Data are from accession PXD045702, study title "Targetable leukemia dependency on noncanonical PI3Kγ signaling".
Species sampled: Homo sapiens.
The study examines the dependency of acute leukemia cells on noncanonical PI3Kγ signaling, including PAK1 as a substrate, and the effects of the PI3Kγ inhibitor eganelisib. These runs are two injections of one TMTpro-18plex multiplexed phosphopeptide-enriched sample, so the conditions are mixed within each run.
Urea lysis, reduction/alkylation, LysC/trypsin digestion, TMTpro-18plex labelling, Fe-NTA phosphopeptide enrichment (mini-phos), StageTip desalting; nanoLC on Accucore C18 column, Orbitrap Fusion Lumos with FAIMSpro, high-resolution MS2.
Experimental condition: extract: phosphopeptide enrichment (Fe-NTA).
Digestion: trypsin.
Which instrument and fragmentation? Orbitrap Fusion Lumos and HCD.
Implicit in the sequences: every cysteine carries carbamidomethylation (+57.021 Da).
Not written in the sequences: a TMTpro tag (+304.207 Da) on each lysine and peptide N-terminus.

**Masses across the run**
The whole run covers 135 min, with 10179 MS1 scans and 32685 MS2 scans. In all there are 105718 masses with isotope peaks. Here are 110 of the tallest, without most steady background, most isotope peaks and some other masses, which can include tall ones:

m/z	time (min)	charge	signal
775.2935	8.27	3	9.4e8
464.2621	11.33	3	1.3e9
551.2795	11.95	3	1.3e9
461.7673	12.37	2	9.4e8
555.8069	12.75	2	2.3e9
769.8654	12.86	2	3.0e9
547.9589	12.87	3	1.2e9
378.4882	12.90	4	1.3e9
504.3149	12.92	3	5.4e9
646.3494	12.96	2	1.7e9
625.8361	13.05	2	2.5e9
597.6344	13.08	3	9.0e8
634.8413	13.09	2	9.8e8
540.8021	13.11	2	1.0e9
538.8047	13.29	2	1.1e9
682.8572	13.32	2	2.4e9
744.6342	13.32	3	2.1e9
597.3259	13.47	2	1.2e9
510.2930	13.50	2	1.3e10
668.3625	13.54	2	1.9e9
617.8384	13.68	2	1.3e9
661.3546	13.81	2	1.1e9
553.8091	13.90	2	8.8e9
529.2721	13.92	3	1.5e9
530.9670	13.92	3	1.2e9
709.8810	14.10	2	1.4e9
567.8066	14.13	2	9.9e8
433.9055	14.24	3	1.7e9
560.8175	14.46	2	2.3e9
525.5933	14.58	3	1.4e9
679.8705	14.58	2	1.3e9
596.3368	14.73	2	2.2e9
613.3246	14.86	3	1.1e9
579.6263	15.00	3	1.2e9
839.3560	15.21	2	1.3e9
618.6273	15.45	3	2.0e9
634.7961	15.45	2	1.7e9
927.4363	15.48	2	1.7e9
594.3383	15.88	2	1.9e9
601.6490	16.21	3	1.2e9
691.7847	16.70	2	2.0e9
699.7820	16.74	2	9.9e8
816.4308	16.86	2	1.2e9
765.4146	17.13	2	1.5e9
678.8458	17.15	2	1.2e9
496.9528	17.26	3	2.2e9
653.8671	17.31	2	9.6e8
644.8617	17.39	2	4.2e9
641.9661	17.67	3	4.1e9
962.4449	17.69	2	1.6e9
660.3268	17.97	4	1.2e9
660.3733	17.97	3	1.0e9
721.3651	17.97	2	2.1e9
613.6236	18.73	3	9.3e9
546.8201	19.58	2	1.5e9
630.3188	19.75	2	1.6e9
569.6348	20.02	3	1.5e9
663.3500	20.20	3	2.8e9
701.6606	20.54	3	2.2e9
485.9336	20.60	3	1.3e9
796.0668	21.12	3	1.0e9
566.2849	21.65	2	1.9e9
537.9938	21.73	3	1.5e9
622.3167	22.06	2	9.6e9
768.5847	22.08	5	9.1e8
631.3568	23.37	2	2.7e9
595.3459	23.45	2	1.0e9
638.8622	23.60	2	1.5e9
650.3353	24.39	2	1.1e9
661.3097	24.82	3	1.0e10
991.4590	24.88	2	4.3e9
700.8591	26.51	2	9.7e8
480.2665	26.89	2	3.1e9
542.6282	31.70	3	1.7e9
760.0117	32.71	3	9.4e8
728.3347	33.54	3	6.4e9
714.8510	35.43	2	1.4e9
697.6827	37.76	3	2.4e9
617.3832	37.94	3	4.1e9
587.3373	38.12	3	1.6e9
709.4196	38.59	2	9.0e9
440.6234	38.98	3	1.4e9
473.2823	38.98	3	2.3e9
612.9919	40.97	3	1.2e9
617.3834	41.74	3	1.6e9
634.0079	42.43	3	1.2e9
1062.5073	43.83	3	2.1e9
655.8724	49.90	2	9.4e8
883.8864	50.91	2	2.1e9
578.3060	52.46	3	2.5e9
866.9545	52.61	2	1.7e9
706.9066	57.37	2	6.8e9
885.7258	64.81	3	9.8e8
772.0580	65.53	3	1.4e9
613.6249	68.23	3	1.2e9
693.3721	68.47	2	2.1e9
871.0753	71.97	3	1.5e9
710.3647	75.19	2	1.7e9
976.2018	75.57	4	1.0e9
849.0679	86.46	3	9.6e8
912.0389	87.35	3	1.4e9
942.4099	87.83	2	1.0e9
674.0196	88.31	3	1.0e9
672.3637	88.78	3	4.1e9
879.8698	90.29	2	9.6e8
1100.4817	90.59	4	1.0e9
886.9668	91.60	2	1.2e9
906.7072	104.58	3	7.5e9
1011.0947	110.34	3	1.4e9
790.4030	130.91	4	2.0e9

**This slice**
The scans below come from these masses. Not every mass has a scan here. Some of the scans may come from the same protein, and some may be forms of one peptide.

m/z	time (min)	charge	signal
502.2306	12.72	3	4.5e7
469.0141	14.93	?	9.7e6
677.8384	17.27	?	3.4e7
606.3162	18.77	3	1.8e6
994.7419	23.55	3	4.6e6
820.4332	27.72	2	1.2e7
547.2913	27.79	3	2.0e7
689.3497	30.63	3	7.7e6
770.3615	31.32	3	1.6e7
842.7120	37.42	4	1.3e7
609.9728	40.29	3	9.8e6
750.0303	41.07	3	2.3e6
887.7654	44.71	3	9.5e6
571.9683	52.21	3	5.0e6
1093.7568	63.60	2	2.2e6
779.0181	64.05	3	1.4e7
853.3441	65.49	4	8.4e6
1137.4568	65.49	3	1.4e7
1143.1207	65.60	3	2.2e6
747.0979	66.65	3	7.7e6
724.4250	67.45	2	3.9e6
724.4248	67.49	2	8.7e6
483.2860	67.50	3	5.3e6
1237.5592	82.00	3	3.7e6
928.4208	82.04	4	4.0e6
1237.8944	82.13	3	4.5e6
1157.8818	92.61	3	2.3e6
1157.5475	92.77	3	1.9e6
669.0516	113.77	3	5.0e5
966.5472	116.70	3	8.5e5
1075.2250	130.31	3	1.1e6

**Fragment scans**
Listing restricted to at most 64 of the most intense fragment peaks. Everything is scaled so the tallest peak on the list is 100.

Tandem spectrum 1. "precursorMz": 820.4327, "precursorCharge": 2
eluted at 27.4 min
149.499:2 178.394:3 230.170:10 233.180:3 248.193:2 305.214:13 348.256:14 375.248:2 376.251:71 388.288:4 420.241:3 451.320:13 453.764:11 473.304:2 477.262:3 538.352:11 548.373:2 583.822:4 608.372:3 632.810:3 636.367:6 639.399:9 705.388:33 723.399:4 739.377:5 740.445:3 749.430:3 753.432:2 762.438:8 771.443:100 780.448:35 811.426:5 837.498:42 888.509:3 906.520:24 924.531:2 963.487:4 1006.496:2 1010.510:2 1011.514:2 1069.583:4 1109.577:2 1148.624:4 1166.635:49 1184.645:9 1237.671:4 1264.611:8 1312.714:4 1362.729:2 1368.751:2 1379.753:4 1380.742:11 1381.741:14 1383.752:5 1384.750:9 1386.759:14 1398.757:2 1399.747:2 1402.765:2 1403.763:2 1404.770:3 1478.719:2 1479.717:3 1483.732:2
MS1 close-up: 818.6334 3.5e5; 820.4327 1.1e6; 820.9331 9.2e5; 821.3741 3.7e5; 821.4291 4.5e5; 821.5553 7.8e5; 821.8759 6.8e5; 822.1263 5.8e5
Sequences that fit: {"APYS(+79.97)PTTSK": "confident"}
Annotation: 305.214 (cleaved tag), 348.256 (a1), 376.251 (b1), 451.320 (y1), 453.764 (y6-H3PO4 2+), 473.304 (b2), 538.352 (y2), 583.822 (y8-H3PO4 2+), 608.372 (a3), 632.810 (y8 2+), 636.367 (b3), 639.399 (y3), 705.388 (b4-H3PO4), 740.445 (y4), 771.443 (prec-H3PO4 2+), 811.426 (prec-H2O 2+), 837.498 (y5), 906.520 (y6-H3PO4), 1069.583 (y7-H3PO4), 1166.635 (y8-H3PO4), 1264.611 (y8)

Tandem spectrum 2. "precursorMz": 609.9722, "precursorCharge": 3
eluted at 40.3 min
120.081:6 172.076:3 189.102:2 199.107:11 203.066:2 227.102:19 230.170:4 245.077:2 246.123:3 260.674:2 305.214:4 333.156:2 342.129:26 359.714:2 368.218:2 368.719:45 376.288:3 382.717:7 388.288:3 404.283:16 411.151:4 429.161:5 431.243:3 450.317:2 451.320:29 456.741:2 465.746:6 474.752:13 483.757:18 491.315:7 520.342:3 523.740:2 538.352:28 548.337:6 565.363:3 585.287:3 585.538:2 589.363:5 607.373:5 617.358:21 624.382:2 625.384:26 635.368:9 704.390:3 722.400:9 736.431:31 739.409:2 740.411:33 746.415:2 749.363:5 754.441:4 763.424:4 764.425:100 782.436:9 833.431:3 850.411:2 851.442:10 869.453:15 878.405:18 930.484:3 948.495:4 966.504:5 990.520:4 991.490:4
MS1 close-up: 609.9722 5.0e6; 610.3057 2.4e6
Sequences that fit: {"VSGS(+79.97)FPEDSSK": "confident"}
Annotation: 120.081 (F immonium), 199.107 (int. PE-CO), 203.066 (int. DS), 227.102 (int. PE), 245.077 (int. ED), 260.674 (y2-H2O 2+), 305.214 (cleaved tag), 342.129 (int. PED), 376.288 (a1), 404.283 (b1), 429.161 (int. PEDS), 451.320 (y1), 474.752 (y6-H2O 2+), 483.757 (y6 2+), 491.315 (b2), 520.342 (a3), 538.352 (y2), 548.337 (b3), 607.373 (y3-H2O), 617.358 (b4-H3PO4), 625.384 (y3), 722.400 (y4-H2O), 740.411 (y4), 764.425 (b5-H3PO4), 851.442 (y5-H2O), 869.453 (y5), 948.495 (y6-H2O), 966.504 (y6), 990.520 (b7-H3PO4)

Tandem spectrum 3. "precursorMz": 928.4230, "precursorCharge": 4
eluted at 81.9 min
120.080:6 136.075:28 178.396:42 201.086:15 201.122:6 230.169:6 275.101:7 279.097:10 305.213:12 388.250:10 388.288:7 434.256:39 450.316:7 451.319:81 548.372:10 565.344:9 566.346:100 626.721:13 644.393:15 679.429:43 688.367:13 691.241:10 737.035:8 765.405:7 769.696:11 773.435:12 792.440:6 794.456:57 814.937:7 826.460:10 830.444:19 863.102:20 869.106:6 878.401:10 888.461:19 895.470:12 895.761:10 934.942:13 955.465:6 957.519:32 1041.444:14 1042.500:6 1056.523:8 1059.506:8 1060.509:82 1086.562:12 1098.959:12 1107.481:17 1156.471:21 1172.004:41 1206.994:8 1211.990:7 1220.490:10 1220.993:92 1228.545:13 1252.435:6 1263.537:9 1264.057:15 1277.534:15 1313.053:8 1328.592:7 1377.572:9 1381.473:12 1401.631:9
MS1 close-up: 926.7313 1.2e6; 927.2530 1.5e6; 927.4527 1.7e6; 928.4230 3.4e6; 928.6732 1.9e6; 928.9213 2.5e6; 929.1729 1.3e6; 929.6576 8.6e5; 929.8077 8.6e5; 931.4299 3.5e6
Sequences that fit: {"EPLEDGDPEDDRT(+79.97)LDDDELAEYDLDK": "confident"}
Annotation: 136.075 (Y immonium), 201.086 (int. AE), 279.097 (int. YD), 305.213 (cleaved tag), 434.256 (b1), 451.319 (y1), 566.346 (y2), 644.393 (b3), 679.429 (y3), 773.435 (b4), 794.456 (y4), 878.401 (b13-H3PO4 2+), 888.461 (b5), 934.942 (b14-H3PO4 2+), 957.519 (y5), 1041.444 (b15 2+), 1042.500 (b7-H2O), 1060.509 (b7), 1086.562 (y6), 1098.959 (b16 2+), 1107.481 (b17-H3PO4 2+), 1156.471 (b17 2+), 1172.004 (b18-H3PO4 2+), 1211.990 (b18-H2O 2+), 1220.993 (b18 2+), 1228.545 (b19-H3PO4 2+), 1264.057 (b20-H3PO4 2+), 1277.534 (b19 2+), 1313.053 (b20 2+), 1328.592 (b21-H3PO4 2+), 1377.572 (b21 2+), 1401.631 (b10)

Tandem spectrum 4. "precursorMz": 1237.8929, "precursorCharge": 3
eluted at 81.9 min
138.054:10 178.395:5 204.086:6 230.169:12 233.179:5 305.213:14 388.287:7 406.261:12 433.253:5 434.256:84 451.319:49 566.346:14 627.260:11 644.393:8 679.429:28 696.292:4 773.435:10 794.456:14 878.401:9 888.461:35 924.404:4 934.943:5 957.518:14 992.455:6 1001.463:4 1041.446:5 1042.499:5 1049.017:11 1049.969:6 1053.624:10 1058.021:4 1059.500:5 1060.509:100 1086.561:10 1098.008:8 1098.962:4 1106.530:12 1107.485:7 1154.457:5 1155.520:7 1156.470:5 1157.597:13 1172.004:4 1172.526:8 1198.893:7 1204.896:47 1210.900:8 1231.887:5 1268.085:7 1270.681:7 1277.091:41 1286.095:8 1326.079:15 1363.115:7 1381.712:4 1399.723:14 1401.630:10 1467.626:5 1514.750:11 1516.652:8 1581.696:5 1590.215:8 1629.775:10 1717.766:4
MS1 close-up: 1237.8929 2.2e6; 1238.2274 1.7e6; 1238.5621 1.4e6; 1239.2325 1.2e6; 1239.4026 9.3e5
Sequences that fit: {"EPLEDGDPEDDRT(+79.97)LDDDELAEYDLDK isolated at M+1": "confident"}
Annotation: 305.213 (cleaved tag), 406.261 (a1), 434.256 (b1), 451.319 (y1), 566.346 (y2), 627.260 (int. PLEDGD), 644.393 (b3), 679.429 (y3), 773.435 (b4), 794.456 (y4), 878.401 (b13-H3PO4 2+), 888.461 (b5), 934.943 (b14-H3PO4 2+), 957.518 (y5), 992.455 (b15-H3PO4 2+), 1041.446 (b15 2+), 1042.499 (b7-H2O), 1049.017 (y15-H3PO4 2+), 1049.969 (b16-H3PO4 2+), 1060.509 (b7), 1086.561 (y6), 1098.008 (y15 2+), 1098.962 (b16 2+), 1106.530 (y16-H3PO4 2+), 1107.485 (b17-H3PO4 2+), 1155.520 (y16 2+), 1156.470 (b17 2+), 1157.597 (y7), 1172.004 (b18-H3PO4 2+), 1204.896 (prec-H3PO4 3+), 1231.887 (prec-NH3 3+), 1270.681 (y8), 1277.091 (y19-H3PO4 2+), 1326.079 (y19 2+), 1363.115 (y21-H3PO4 2+), 1381.712 (y9-H2O), 1399.723 (y9), 1401.630 (b10), 1467.626 (b23-H3PO4 2+), 1514.750 (y10), 1516.652 (b11), 1581.696 (b25-H3PO4 2+), 1590.215 (y25-H3PO4 2+), 1629.775 (y11)

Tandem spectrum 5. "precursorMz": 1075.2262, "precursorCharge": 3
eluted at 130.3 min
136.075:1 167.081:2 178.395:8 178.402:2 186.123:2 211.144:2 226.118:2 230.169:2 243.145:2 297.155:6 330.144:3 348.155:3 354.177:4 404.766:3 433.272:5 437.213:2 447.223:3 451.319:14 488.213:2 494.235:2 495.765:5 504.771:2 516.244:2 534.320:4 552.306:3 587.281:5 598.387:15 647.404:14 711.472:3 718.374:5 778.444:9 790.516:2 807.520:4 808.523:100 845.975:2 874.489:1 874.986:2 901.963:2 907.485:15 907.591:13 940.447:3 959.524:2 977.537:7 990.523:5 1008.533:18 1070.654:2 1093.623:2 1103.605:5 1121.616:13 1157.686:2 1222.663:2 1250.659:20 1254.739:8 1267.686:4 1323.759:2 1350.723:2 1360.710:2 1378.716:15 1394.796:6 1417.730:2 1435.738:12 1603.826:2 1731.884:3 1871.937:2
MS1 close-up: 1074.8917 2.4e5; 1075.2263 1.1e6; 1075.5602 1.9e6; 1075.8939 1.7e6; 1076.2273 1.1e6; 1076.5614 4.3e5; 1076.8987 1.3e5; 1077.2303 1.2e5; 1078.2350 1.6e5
Sequences that fit: {"QTIMETLEQGPAQAS(+79.97)PSYVPLFK": "confident"}
Annotation: 136.075 (Y immonium), 211.144 (int. PL), 226.118 (int. GPA), 297.155 (int. PAQ), 330.144 (int. PSY-H2O), 348.155 (int. PSY), 354.177 (int. QGPA), 404.766 (y4 2+), 433.272 (b1), 447.223 (int. PSYV), 451.319 (y1), 534.320 (b2), 598.387 (y2), 647.404 (b3), 711.472 (y3), 778.444 (b4), 790.516 (y4-H2O), 808.523 (y4), 845.975 (y13-H3PO4 2+), 874.489 (y14-H3PO4 2+), 874.986 (y14-H3PO4 2+ 13C), 907.485 (b5), 907.591 (y5), 990.523 (b6-H2O), 1008.533 (b6), 1070.654 (y6), 1093.623 (a7), 1103.605 (b7-H2O), 1121.616 (b7), 1157.686 (y7), 1222.663 (a8), 1250.659 (b8), 1254.739 (y8), 1323.759 (y9-H3PO4), 1350.723 (a9), 1360.710 (b9-H2O), 1378.716 (b9), 1394.796 (y10-H3PO4), 1417.730 (b10-H2O), 1435.738 (b10), 1603.826 (b12), 1731.884 (b13), 1871.937 (b15-H3PO4)

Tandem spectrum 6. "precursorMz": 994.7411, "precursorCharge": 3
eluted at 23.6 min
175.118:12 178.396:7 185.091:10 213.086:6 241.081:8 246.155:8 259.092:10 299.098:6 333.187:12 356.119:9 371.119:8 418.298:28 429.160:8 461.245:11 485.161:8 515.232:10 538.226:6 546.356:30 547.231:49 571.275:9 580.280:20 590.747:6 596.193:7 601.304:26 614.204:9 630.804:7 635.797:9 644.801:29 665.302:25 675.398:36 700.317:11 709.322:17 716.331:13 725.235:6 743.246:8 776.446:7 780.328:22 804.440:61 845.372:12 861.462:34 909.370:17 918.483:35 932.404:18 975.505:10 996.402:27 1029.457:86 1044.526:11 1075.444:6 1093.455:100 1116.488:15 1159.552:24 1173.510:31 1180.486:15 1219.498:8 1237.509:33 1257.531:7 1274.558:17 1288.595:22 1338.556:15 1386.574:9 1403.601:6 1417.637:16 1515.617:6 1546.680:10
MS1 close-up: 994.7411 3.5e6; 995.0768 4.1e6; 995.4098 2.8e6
Sequences that fit: {"LQEEGGGS(+79.97)DEEETGSPSEDGM(+15.99)QSAR": "confident"}
Annotation: 175.118 (y1), 185.091 (int. SP), 241.081 (int. EE-H2O), 246.155 (y2), 259.092 (int. EE), 333.187 (y3), 418.298 (b1), 429.160 (int. PSED), 461.245 (y4), 515.232 (y10-CH4SO 2+), 538.226 (y10-H2O 2+), 546.356 (b2), 547.231 (y10 2+), 590.747 (y11 2+), 601.304 (y6-CH4SO), 665.302 (y6), 675.398 (b3), 716.331 (y7-CH4SO), 776.446 (a4), 780.328 (y7), 804.440 (b4), 845.372 (y8-CH4SO), 861.462 (b5), 909.370 (y8), 918.483 (b6), 932.404 (y9-CH4SO), 975.505 (b7), 996.402 (y9), 1029.457 (y10-CH4SO), 1044.526 (b8-H3PO4), 1075.444 (y10-H2O), 1093.455 (y10), 1116.488 (y11-CH4SO), 1159.552 (b9-H3PO4), 1173.510 (y12-CH4SO), 1180.486 (y11), 1219.498 (y12-H2O), 1237.509 (y12), 1257.531 (b9), 1274.558 (y13-CH4SO), 1288.595 (b10-H3PO4), 1338.556 (y13), 1386.574 (b10), 1403.601 (y14-CH4SO), 1417.637 (b11-H3PO4), 1515.617 (b11), 1546.680 (b12-H3PO4)

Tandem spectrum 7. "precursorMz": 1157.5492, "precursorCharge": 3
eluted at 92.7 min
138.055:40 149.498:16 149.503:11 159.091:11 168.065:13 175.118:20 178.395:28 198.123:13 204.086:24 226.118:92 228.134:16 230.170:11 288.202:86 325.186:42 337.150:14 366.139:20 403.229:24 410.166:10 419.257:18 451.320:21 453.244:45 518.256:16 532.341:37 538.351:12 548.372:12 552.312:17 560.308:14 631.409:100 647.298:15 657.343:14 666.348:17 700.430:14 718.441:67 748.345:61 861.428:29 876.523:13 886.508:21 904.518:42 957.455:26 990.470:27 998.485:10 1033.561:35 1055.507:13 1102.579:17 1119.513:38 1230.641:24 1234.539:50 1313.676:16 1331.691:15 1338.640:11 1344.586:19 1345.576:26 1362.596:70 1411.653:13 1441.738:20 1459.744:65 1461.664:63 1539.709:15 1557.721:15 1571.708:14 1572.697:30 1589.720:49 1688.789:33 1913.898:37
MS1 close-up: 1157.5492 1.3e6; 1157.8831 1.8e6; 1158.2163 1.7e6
Sequences that fit: {"NLVSWES(+79.97)QTQPQVQVQDEEITEDDLR": "confident"}
Annotation: 159.091 (W immonium), 175.118 (y1), 198.123 (int. QP-CO), 226.118 (int. QP), 228.134 (int. QV), 288.202 (y2), 325.186 (int. PQV), 403.229 (y3), 419.257 (b1), 453.244 (int. QPQV), 518.256 (y4), 532.341 (b2), 552.312 (int. PQVQV), 631.409 (b3), 647.298 (y5), 700.430 (b4-H2O), 718.441 (b4), 748.345 (y6), 861.428 (y7), 876.523 (a5), 886.508 (b5-H2O), 904.518 (b5), 957.455 (y16 2+), 990.470 (y8), 1033.561 (b6), 1102.579 (b7-H3PO4), 1119.513 (y9), 1230.641 (b8-H3PO4), 1234.539 (y10), 1331.691 (b9-H3PO4), 1344.586 (y11-H2O), 1345.576 (y11-NH3), 1362.596 (y11), 1411.653 (b9-H2O), 1459.744 (b10-H3PO4), 1461.664 (y12), 1539.709 (b10-H2O), 1557.721 (b10), 1571.708 (y13-H2O), 1572.697 (y13-NH3), 1589.720 (y13), 1688.789 (y14), 1913.898 (y16)

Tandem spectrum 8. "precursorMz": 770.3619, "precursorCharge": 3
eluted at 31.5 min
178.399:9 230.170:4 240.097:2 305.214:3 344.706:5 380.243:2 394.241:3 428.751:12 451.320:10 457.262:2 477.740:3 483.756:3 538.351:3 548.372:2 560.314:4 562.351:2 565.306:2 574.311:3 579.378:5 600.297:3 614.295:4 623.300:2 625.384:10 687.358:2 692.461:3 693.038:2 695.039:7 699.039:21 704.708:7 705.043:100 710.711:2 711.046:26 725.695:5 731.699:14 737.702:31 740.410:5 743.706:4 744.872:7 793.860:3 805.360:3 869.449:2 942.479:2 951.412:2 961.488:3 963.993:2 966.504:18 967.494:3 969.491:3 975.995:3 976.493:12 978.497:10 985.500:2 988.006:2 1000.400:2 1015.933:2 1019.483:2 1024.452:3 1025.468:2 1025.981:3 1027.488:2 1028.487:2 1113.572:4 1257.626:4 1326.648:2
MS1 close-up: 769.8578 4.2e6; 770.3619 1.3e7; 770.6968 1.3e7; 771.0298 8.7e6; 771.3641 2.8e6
Compared with scan 2, this peptide measures about 481.17 Da heavier. Shared peaks include scan 2's y1, y2, y3, y4, y5, y6 and y6 2+.
Sequences that fit: {"AS(+79.97)SRVS(+79.97)GSFPEDSSK": "possible", "ASS(+79.97)RVS(+79.97)GSFPEDSSK": "possible"}
The peaks do not settle the modification site.
Annotation (top candidate): 305.214 (cleaved tag), 344.706 (b4-H3PO4 2+), 394.241 (b5-H3PO4 2+), 451.320 (y1), 477.740 (b6-H3PO4 2+), 483.756 (y6 2+), 538.351 (y2), 623.300 (b9-H3PO4 2+), 625.384 (y3), 737.702 (prec-H3PO4 3+), 740.410 (y4), 793.860 (b12-H3PO4 2+), 869.449 (y5), 966.504 (y6), 1113.572 (y7), 1257.626 (y9), 1326.648 (y10-H3PO4)

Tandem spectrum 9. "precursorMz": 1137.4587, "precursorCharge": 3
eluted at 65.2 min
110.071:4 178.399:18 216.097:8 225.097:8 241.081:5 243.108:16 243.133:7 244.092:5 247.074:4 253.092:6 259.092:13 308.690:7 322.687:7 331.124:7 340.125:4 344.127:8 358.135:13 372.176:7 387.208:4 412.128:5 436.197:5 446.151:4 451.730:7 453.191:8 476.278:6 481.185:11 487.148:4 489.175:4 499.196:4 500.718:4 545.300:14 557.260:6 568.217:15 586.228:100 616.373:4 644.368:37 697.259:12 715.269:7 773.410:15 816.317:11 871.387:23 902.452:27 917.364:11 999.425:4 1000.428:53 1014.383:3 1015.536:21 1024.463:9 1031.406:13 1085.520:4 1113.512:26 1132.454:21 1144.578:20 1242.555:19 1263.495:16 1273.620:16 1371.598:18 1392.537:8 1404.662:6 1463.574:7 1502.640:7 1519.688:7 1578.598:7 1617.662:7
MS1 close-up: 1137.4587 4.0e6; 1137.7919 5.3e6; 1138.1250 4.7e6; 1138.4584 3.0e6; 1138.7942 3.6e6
Sequences that fit: {"GNS(+79.97)VEELEEMDSQDAEMTNTTEPMDHS": "confident"}
Annotation: 110.071 (H immonium), 216.097 (int. SQ), 225.097 (y2-H2O), 241.081 (int. EE-H2O), 243.108 (y2), 243.133 (int. EL), 244.092 (int. QD), 247.074 (int. MD), 253.092 (int. DH), 259.092 (int. EE), 331.124 (int. DSQ), 340.125 (y3-H2O), 344.127 (int. PMD), 358.135 (y3), 372.176 (int. EEL), 446.151 (int. DSQD), 476.278 (b2), 481.185 (int. PMDH), 489.175 (y4), 545.300 (b3-H3PO4), 568.217 (y5-H2O), 586.228 (y5), 644.368 (b4-H3PO4), 697.259 (y6-H2O), 715.269 (y6), 773.410 (b5-H3PO4), 816.317 (y7), 871.387 (b5), 902.452 (b6-H3PO4), 917.364 (y8), 1000.428 (b6), 1014.383 (y9-NH3), 1015.536 (b7-H3PO4), 1031.406 (y9), 1085.520 (a7), 1113.512 (b7), 1132.454 (y10), 1144.578 (b8-H3PO4), 1242.555 (b8), 1263.495 (y11), 1273.620 (b9-H3PO4), 1371.598 (b9), 1392.537 (y12), 1404.662 (b10-H3PO4), 1463.574 (y13), 1502.640 (b10), 1519.688 (b11-H3PO4), 1578.598 (y14), 1617.662 (b11)

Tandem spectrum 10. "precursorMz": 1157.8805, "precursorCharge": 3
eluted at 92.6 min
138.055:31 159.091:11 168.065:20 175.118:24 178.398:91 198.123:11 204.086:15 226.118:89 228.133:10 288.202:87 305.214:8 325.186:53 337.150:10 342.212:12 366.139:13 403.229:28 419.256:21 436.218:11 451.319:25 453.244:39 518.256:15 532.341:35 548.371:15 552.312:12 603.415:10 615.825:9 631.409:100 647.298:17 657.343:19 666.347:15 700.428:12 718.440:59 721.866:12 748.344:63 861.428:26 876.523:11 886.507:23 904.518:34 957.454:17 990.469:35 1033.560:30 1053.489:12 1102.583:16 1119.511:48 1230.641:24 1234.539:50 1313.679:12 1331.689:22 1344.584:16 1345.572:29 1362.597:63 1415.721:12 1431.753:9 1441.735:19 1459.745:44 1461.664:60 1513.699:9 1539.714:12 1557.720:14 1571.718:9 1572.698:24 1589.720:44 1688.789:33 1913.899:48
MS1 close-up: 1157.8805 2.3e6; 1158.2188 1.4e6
Sequences that fit: {"NLVSWES(+79.97)QTQPQVQVQDEEITEDDLR isolated at M+1": "confident"}
Annotation: 159.091 (W immonium), 175.118 (y1), 198.123 (int. QP-CO), 226.118 (int. QP), 228.133 (int. QV), 288.202 (y2), 305.214 (cleaved tag), 325.186 (int. PQV), 403.229 (y3), 419.256 (b1), 453.244 (int. QPQV), 518.256 (y4), 532.341 (b2), 552.312 (int. PQVQV), 603.415 (a3), 631.409 (b3), 647.298 (y5), 700.428 (b4-H2O), 718.440 (b4), 748.344 (y6), 861.428 (y7), 876.523 (a5), 886.507 (b5-H2O), 904.518 (b5), 957.454 (y16 2+), 990.469 (y8), 1033.560 (b6), 1102.583 (b7-H3PO4), 1119.511 (y9), 1230.641 (b8-H3PO4), 1234.539 (y10), 1331.689 (b9-H3PO4), 1344.584 (y11-H2O), 1345.572 (y11-NH3), 1362.597 (y11), 1459.745 (b10-H3PO4), 1461.664 (y12), 1539.714 (b10-H2O), 1557.720 (b10), 1571.718 (y13-H2O), 1572.698 (y13-NH3), 1589.720 (y13), 1688.789 (y14), 1913.899 (y16)

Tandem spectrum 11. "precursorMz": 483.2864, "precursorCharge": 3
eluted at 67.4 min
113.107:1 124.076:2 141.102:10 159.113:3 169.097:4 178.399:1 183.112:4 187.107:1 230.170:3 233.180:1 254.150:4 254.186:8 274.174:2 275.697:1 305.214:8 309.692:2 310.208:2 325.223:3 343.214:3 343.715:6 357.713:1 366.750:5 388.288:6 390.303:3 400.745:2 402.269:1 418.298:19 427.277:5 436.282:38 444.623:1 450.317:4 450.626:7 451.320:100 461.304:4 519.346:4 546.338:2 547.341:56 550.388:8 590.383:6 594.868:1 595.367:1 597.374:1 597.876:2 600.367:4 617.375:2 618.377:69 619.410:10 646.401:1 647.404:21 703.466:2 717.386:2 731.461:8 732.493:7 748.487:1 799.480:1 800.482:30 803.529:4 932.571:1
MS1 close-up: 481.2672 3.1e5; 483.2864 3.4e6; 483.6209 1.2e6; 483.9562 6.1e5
Sequences that fit: {"LEALS(+79.97)VK": "confident"}
Annotation: 275.697 (y2 2+), 305.214 (cleaved tag), 310.208 (y3-H3PO4 2+), 366.750 (y4-H3PO4 2+), 390.303 (a1), 402.269 (y5-H3PO4 2+), 418.298 (b1), 450.626 (prec-H3PO4 3+), 451.320 (y1), 519.346 (a2), 547.341 (b2), 550.388 (y2), 590.383 (a3), 600.367 (b3-H2O), 618.377 (b3), 619.410 (y3-H3PO4), 703.466 (a4), 717.386 (y3), 731.461 (b4), 732.493 (y4-H3PO4), 800.482 (b5-H3PO4), 803.529 (y5-H3PO4), 932.571 (y6-H3PO4)

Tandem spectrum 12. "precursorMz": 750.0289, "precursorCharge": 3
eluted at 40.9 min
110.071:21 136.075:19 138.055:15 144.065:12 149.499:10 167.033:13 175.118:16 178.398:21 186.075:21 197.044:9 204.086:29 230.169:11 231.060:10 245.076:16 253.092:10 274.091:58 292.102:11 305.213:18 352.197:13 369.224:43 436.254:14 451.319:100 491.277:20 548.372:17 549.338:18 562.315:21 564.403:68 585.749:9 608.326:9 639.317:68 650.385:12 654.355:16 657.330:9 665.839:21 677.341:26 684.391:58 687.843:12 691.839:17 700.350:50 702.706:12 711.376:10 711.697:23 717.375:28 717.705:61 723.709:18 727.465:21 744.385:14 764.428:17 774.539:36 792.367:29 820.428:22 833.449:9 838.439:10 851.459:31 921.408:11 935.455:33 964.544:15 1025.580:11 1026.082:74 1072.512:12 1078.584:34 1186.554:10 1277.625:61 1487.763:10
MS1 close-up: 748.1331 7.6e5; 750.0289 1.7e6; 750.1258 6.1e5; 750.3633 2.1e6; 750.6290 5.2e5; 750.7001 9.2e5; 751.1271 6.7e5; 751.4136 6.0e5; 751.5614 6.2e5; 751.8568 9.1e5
Sequences that fit: {"MITNSLNHDS(+79.97)PPSTPPR": "confident"}
Annotation: 110.071 (H immonium), 175.118 (y1), 305.213 (cleaved tag), 352.197 (y3-NH3), 369.224 (y3), 436.254 (b1), 549.338 (b2), 585.749 (y10 2+), 608.326 (b8 2+), 650.385 (b3), 654.355 (y6), 657.330 (b9-NH3 2+), 665.839 (b9 2+), 700.350 (b10-H3PO4 2+), 717.375 (prec-H3PO4 3+), 717.705 (prec-H3PO4 3+ 13C), 764.428 (b4), 820.428 (y8-H3PO4), 833.449 (b5-H2O), 851.459 (b5), 935.455 (y9-H3PO4), 964.544 (b6), 1072.512 (y10-H3PO4), 1078.584 (b7), 1186.554 (y11-H3PO4)

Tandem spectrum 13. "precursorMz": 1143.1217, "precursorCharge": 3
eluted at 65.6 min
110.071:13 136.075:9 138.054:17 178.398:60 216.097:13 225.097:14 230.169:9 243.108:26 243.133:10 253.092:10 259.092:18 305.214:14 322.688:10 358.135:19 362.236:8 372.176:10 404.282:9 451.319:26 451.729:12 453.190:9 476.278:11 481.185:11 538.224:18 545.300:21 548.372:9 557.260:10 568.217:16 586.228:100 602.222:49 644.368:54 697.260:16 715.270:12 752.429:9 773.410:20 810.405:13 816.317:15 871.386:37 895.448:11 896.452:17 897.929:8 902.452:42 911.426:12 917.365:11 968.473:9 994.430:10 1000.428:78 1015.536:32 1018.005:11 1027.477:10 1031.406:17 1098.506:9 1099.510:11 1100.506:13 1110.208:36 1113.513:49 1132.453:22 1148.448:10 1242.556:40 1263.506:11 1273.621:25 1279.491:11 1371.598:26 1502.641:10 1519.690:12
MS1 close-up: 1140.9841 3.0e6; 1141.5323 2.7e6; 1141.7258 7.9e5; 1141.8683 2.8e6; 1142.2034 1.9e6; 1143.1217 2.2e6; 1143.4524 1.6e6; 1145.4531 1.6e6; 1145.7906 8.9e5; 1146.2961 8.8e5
Sequences that fit: {"GNS(+79.97)VEELEEMDSQDAEM(+15.99)TNTTEPMDHS isolated at M+1": "probable"}
Annotation: 110.071 (H immonium), 216.097 (int. SQ), 225.097 (y2-H2O), 243.108 (y2), 243.133 (int. EL), 253.092 (int. DH), 259.092 (int. EE), 305.214 (cleaved tag), 358.135 (y3), 362.236 (b1), 372.176 (int. EEL), 476.278 (b2), 481.185 (int. PMDH), 545.300 (b3-H3PO4), 568.217 (y5-H2O), 586.228 (y5), 644.368 (b4-H3PO4), 697.260 (y6-H2O), 715.270 (y6), 773.410 (b5-H3PO4), 816.317 (y7), 871.386 (b5), 902.452 (b6-H3PO4), 917.365 (y8), 1000.428 (b6), 1015.536 (b7-H3PO4), 1031.406 (y9), 1113.513 (b7), 1132.453 (y10), 1242.556 (b8), 1273.621 (b9-H3PO4), 1279.491 (y11), 1371.598 (b9), 1502.641 (b10), 1519.690 (b11-H3PO4)

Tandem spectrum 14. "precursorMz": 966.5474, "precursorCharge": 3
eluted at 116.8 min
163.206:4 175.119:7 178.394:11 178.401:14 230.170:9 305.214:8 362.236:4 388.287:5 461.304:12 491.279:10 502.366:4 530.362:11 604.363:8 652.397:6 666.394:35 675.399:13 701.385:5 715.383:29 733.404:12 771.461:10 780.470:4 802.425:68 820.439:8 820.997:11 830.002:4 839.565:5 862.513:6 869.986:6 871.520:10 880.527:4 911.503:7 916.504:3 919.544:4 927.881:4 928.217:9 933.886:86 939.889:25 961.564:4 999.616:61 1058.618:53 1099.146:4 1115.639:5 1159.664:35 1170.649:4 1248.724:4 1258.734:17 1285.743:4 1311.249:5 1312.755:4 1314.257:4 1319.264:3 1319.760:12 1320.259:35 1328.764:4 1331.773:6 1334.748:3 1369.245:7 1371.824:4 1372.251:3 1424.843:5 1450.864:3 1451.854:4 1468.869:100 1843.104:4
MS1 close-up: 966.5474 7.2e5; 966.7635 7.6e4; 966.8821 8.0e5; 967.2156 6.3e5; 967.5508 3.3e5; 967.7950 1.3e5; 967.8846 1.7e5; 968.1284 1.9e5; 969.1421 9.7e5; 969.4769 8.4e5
Sequences that fit: {"GELES(+79.97)PKPLVTPGSTLTLLTR": "confident"}
Annotation: 175.119 (y1), 305.214 (cleaved tag), 362.236 (b1), 491.279 (b2), 502.366 (int. PK-CO), 530.362 (int. PK), 604.363 (b3), 666.394 (b7-H3PO4 2+), 715.383 (b7 2+), 733.404 (b4), 771.461 (b9-H3PO4 2+), 802.425 (b5-H3PO4), 820.997 (b10-H3PO4 2+), 839.565 (int. PKPLV), 869.986 (b10 2+), 871.520 (b11-H3PO4 2+), 911.503 (b11-H2O 2+), 933.886 (prec-H3PO4 3+), 961.564 (y9), 999.616 (y16 2+), 1058.618 (y10), 1099.146 (b16-H3PO4 2+), 1159.664 (y11), 1258.734 (y12), 1331.773 (b7-H3PO4), 1371.824 (y13), 1450.864 (y14-H2O), 1451.854 (y14-NH3), 1468.869 (y14)

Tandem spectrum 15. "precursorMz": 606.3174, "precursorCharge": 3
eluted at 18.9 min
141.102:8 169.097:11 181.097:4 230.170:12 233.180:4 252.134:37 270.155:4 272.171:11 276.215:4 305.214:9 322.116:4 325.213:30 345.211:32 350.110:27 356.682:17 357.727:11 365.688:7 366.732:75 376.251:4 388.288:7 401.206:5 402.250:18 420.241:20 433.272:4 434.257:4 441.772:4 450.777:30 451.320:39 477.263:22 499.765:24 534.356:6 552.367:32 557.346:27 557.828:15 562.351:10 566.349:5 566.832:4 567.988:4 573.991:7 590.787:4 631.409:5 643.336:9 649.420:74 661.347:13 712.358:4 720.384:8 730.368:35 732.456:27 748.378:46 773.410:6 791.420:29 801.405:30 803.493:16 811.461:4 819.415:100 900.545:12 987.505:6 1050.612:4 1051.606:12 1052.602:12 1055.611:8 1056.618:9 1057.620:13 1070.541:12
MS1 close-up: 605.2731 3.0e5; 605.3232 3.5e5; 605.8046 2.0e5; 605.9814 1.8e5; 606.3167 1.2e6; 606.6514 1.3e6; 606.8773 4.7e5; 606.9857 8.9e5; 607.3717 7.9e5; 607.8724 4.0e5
Sequences that fit: {"DGPSSAPAT(+79.97)PTK": "confident"}
Annotation: 141.102 (int. AP-CO), 169.097 (int. AP), 305.214 (cleaved tag), 325.213 (y3 2+), 350.110 (int. PAT(+79.97)), 366.732 (y4-H3PO4 2+), 402.250 (y5-H3PO4 2+), 420.241 (b1), 450.777 (y6-H3PO4 2+), 451.320 (y1), 477.263 (b2), 499.765 (y6 2+), 534.356 (y2-H2O), 552.367 (y2), 631.409 (y3-H2O), 643.336 (b4-H2O), 649.420 (y3), 661.347 (b4), 720.384 (a5), 730.368 (b5-H2O), 732.456 (y4-H3PO4), 748.378 (b5), 791.420 (a6), 801.405 (b6-H2O), 803.493 (y5-H3PO4), 819.415 (b6), 900.545 (y6-H3PO4), 987.505 (b8), 1070.541 (b9-H3PO4)

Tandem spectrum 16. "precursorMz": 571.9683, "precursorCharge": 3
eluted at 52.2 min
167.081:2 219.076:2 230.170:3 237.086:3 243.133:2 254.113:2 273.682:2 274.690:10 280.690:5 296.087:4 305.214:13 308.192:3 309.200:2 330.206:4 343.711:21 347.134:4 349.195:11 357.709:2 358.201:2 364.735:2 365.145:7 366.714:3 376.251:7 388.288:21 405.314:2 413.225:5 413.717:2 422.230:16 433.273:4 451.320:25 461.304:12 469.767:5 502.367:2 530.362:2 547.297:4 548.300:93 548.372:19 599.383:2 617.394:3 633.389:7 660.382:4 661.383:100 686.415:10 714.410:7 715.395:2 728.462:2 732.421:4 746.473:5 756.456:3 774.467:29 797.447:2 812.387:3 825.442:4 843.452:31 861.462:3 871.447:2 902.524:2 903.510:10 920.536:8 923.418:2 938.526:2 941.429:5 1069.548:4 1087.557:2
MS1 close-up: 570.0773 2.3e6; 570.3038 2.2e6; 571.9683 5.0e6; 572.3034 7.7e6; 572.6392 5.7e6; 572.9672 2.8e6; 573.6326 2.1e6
Sequences that fit: no reliable match

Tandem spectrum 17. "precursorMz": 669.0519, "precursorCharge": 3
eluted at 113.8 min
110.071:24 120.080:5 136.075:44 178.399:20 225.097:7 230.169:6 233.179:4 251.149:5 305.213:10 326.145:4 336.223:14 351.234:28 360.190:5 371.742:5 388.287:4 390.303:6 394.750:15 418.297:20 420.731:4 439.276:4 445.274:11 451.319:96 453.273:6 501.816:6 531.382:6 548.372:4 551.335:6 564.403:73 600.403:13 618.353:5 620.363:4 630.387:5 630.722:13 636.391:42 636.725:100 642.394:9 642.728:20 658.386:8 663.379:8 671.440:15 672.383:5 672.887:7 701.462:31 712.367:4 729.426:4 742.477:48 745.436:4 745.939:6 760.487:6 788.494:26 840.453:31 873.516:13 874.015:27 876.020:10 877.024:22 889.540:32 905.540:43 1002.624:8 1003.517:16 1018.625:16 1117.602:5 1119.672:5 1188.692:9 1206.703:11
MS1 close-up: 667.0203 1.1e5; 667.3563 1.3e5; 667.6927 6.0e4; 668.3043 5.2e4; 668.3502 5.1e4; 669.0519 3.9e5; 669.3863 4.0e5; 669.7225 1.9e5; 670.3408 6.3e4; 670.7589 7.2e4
Sequences that fit: {"LLS(+79.97)AAYITSHLK": "confident"}
Annotation: 110.071 (H immonium), 136.075 (Y immonium), 225.097 (int. SH), 251.149 (int. HL), 305.213 (cleaved tag), 326.145 (int. TSH), 351.234 (y3 2+), 390.303 (a1), 394.750 (y4 2+), 418.297 (b1), 445.274 (y5 2+), 451.319 (y1), 501.816 (y6 2+), 531.382 (b2), 564.403 (y2), 600.403 (b3-H3PO4), 636.391 (prec-H3PO4 3+), 663.379 (prec-NH3 3+), 671.440 (b4-H3PO4), 672.383 (b10-H3PO4 2+), 672.887 (b10-H3PO4 2+ 13C), 701.462 (y3), 712.367 (b10-H2O 2+), 742.477 (b5-H3PO4), 745.436 (y11-H3PO4 2+), 745.939 (y11-H3PO4 2+ 13C), 788.494 (y4), 840.453 (b5), 889.540 (y5), 905.540 (b6-H3PO4), 1002.624 (y6), 1003.517 (b6), 1018.625 (b7-H3PO4), 1119.672 (b8-H3PO4), 1206.703 (b9-H3PO4)

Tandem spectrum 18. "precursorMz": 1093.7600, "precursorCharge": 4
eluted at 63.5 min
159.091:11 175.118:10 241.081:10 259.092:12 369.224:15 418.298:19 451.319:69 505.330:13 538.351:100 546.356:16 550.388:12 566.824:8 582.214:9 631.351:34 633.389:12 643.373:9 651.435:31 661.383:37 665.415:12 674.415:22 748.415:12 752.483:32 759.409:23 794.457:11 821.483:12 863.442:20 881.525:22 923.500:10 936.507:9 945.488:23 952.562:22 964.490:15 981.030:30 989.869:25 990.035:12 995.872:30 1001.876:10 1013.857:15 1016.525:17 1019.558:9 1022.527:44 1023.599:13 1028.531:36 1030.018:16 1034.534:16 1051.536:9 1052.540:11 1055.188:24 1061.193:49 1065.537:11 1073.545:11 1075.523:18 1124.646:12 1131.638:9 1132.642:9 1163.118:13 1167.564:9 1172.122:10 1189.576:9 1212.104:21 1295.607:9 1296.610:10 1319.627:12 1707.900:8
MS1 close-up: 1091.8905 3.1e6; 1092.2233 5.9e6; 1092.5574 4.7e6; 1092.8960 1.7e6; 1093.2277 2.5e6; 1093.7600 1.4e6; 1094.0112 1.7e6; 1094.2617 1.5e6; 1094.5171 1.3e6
Sequences that fit: {"SLQDDTEPENGS(+79.97)DISSAENEQTEADQATAAETLSK isolated at M+2": "unlikely", "SLQDDTEPENGSDIS(+79.97)SAENEQTEADQATAAETLSK isolated at M+2": "unlikely", "SLQDDTEPENGSDISS(+79.97)AENEQTEADQATAAETLSK isolated at M+2": "unlikely", "SLQDDTEPENGSDISSAENEQT(+79.97)EADQATAAETLSK isolated at M+2": "unlikely"}
The peaks do not settle the modification site.
Annotation (top candidate): 451.319 (y1), 505.330 (b2), 538.351 (y2), 633.389 (b3), 651.435 (y3), 748.415 (b4), 752.483 (y4), 863.442 (b5), 881.525 (y5), 952.562 (y6), 964.490 (b6), 1023.599 (y7), 1075.523 (b7-H2O), 1124.646 (y8), 1319.627 (b9)

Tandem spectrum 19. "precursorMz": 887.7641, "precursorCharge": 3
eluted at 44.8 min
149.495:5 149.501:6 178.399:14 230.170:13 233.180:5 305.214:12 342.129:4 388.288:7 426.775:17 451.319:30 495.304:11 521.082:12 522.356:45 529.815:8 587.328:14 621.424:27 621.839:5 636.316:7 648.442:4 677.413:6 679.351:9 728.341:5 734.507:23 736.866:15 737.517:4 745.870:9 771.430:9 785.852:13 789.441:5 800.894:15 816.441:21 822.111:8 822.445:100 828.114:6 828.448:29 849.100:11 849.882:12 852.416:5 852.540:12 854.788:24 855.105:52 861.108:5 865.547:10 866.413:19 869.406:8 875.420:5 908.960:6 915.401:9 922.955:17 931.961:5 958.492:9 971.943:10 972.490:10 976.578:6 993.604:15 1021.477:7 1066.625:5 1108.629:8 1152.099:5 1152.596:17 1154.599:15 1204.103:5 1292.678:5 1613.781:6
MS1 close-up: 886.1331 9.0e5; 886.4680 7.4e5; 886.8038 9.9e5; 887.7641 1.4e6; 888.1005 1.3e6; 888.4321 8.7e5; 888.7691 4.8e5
Sequences that fit: {"KDHS(+79.97)DS(+79.97)DDQMLVAK": "confident"}
Annotation: 305.214 (cleaved tag), 426.775 (b2 2+), 451.319 (y1), 495.304 (b3 2+), 522.356 (y2), 529.815 (b4-H3PO4 2+), 587.328 (b5-H3PO4 2+), 621.424 (y3), 636.316 (b5 2+), 728.341 (b7-H3PO4 2+), 734.507 (y4), 737.517 (b1), 785.852 (b8-H3PO4 2+), 849.882 (b9-H3PO4 2+), 852.540 (b2), 855.105 (prec-H3PO4 3+), 865.547 (y5), 915.401 (b10-H3PO4 2+), 971.943 (b11-H3PO4 2+), 976.578 (y6-NH3), 993.604 (y6), 1021.477 (b12-H3PO4 2+), 1108.629 (y7), 1292.678 (y9-H3PO4)

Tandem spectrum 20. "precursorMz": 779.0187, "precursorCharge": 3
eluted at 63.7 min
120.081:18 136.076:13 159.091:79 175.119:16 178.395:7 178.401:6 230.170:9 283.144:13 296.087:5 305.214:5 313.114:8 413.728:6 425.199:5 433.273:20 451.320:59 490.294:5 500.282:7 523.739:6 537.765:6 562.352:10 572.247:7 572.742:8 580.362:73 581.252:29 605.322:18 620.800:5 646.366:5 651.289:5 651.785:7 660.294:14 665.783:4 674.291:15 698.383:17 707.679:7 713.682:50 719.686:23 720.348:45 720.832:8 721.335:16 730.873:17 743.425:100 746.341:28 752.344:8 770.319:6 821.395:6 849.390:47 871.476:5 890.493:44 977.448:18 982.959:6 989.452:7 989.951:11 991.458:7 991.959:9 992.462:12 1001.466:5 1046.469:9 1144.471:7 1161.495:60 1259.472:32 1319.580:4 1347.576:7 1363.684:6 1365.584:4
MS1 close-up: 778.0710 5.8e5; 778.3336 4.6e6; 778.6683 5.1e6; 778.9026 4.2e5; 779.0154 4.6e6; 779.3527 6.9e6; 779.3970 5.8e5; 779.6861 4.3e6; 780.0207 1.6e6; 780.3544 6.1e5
Sequences that fit: {"QGDDEQS(+79.97)DWFYEK": "confident"}
Annotation: 120.081 (F immonium), 136.076 (Y immonium), 159.091 (W immonium), 305.214 (cleaved tag), 433.273 (b1), 451.320 (y1), 490.294 (b2), 562.352 (y2-H2O), 580.362 (y2), 605.322 (b3), 720.348 (b4), 743.425 (y3), 821.395 (a5), 849.390 (b5), 890.493 (y4), 977.448 (b6), 1046.469 (b7-H3PO4), 1161.495 (b8-H3PO4), 1259.472 (b8), 1347.576 (b9-H3PO4)

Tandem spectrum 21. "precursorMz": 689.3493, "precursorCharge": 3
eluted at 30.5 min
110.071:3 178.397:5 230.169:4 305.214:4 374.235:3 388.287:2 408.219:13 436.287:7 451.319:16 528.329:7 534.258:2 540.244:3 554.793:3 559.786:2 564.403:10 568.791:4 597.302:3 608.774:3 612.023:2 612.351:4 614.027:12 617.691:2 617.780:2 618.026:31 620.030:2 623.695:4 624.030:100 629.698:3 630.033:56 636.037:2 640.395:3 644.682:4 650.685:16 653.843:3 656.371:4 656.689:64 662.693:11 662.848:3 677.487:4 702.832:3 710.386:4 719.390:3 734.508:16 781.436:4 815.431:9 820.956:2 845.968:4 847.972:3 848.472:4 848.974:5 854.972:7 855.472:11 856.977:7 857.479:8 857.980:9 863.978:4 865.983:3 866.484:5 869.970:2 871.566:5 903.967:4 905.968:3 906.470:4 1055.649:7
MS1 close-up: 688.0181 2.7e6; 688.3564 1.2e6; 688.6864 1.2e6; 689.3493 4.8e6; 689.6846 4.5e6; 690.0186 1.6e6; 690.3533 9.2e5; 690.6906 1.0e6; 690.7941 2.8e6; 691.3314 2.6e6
Sequences that fit: {"S(+79.97)RESS(+79.97)PSHGLLK": "likely", "S(+79.97)RES(+79.97)SPSHGLLK": "unlikely", "SRES(+79.97)S(+79.97)PSHGLLK": "unlikely"}
The peaks do not settle the modification site.
Annotation (top candidate): 110.071 (H immonium), 305.214 (cleaved tag), 436.287 (y5 2+), 451.319 (y1), 528.329 (y7 2+), 564.403 (y2), 617.780 (b8-H3PO4 2+), 656.689 (prec-H3PO4 3+), 677.487 (y3), 702.832 (b10-H3PO4 2+), 734.508 (y4), 871.566 (y5), 1055.649 (y7)

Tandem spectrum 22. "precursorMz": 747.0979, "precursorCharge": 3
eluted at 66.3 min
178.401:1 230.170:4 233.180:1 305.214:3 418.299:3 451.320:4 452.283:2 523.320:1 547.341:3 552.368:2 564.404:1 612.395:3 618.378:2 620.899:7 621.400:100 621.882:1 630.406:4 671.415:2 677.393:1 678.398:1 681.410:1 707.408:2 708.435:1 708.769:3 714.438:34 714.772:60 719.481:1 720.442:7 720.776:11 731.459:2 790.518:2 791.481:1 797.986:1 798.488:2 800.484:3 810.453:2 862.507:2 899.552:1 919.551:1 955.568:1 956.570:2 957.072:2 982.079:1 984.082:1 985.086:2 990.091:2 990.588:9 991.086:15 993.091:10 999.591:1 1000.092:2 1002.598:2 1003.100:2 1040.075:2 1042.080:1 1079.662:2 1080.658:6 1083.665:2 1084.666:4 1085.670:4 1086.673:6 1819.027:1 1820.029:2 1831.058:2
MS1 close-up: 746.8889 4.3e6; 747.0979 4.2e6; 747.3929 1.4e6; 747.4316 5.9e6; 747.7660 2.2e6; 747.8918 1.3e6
Compared with scan 11, the neutral mass is about 791.43 Da heavier. Recurring here: that scan's b1, b2, b3, b4 and y1. Moved by the same mass, divided by the ion's charge: scan 11's y2 2+ to 671.415 (y6 2+ here).
Sequences that fit: {"LEALS(+79.97)VKEETK": "confident"}
Annotation: 305.214 (cleaved tag), 418.299 (b1), 451.320 (y1), 547.341 (b2), 552.368 (y2), 618.378 (b3), 621.882 (y5 2+), 671.415 (y6 2+), 681.410 (y3), 714.438 (prec-H3PO4 3+), 714.772 (prec-H3PO4 3+ 13C), 731.459 (b4), 797.986 (y9-H3PO4 2+), 798.488 (y9-H3PO4 2+ 13C), 800.484 (b5-H3PO4), 810.453 (y4), 862.507 (y10-H3PO4 2+), 899.552 (b6-H3PO4)

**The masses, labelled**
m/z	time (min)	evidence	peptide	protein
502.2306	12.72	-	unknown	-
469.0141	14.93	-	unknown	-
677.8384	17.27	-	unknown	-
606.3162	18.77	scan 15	DGPSSAPAT(+79.97)PTK	VCPIP1
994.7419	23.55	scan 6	LQEEGGGS(+79.97)DEEETGSPSEDGM(+15.99)QSAR	PWP1
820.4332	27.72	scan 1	APYS(+79.97)PTTSK	VCPIP1
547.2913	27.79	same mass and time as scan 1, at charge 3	APYS(+79.97)PTTSK	VCPIP1
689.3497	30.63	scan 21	S(+79.97)RESS(+79.97)PSHGLLK (site uncertain)	VCPIP1
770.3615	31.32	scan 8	AS(+79.97)SRVS(+79.97)GSFPEDSSK (site uncertain)	STX7
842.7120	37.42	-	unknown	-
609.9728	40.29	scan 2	VSGS(+79.97)FPEDSSK	STX7
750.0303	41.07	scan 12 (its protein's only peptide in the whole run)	MITNSLNHDS(+79.97)PPSTPPR	C19orf47 (rests on one peptide)
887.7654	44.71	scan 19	KDHS(+79.97)DS(+79.97)DDQMLVAK	GPATCH2
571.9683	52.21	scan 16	unknown	-
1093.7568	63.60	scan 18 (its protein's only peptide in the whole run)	SLQDDTEPENGS(+79.97)DISSAENEQTEADQATAAETLSK isolated at M+2 (only a guess)	ARFGEF1, if the peptide is right (rests on one peptide)
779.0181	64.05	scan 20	QGDDEQS(+79.97)DWFYEK	GPATCH2
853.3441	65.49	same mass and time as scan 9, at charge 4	GNS(+79.97)VEELEEMDSQDAEMTNTTEPMDHS	VCPIP1
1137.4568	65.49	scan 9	GNS(+79.97)VEELEEMDSQDAEMTNTTEPMDHS	VCPIP1
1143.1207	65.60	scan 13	GNS(+79.97)VEELEEMDSQDAEM(+15.99)TNTTEPMDHS isolated at M+1	VCPIP1
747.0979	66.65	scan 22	LEALS(+79.97)VKEETK	RANBP1
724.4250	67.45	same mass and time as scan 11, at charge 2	LEALS(+79.97)VK	RANBP1 (or a close relative)
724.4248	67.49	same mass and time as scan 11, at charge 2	LEALS(+79.97)VK	RANBP1 (or a close relative)
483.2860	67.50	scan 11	LEALS(+79.97)VK	RANBP1 (or a close relative)
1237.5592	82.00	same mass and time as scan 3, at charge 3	EPLEDGDPEDDRT(+79.97)LDDDELAEYDLDK	PWP1
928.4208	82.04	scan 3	EPLEDGDPEDDRT(+79.97)LDDDELAEYDLDK	PWP1
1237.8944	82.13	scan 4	EPLEDGDPEDDRT(+79.97)LDDDELAEYDLDK isolated at M+1	PWP1
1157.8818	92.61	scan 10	NLVSWES(+79.97)QTQPQVQVQDEEITEDDLR isolated at M+1	STX7
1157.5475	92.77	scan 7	NLVSWES(+79.97)QTQPQVQVQDEEITEDDLR	STX7
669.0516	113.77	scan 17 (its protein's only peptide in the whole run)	LLS(+79.97)AAYITSHLK	VEZF1 (rests on one peptide)
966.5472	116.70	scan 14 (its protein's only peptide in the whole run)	GELES(+79.97)PKPLVTPGSTLTLLTR	TGIF2 (rests on one peptide)
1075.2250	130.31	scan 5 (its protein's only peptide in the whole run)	QTIMETLEQGPAQAS(+79.97)PSYVPLFK	EXOC3 (rests on one peptide)

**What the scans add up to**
- Scans 1, 9, 13, 15 and 21: 4 peptides of Deubiquitinating protein VCPIP1 (VCPIP1, Q96JH7). These scans cover residues 753-773, 994-1005 and 1196-1222 of its 1222 residues.
- Scans 2, 7, 8 and 10: 3 peptides of Syntaxin-7 (STX7, O15400). These scans cover residues 124-138 and 141-166 of its 261 residues.
- Scans 3, 4 and 6: 2 peptides of Periodic tryptophan protein 1 homolog (PWP1, Q13610). These scans cover residues 43-67 and 74-99 of its 501 residues.
- Scans 11 and 22: 2 peptides of Ran-specific GTPase-activating protein (RANBP1, P43487). These scans cover residues 184-194 of its 201 residues. 1 of the peptides could also come from a close relative.
- Scans 19 and 20: 2 peptides of G patch domain-containing protein 2 (GPATCH2, Q9NW75). These scans cover residues 112-125 and 278-290 of its 528 residues.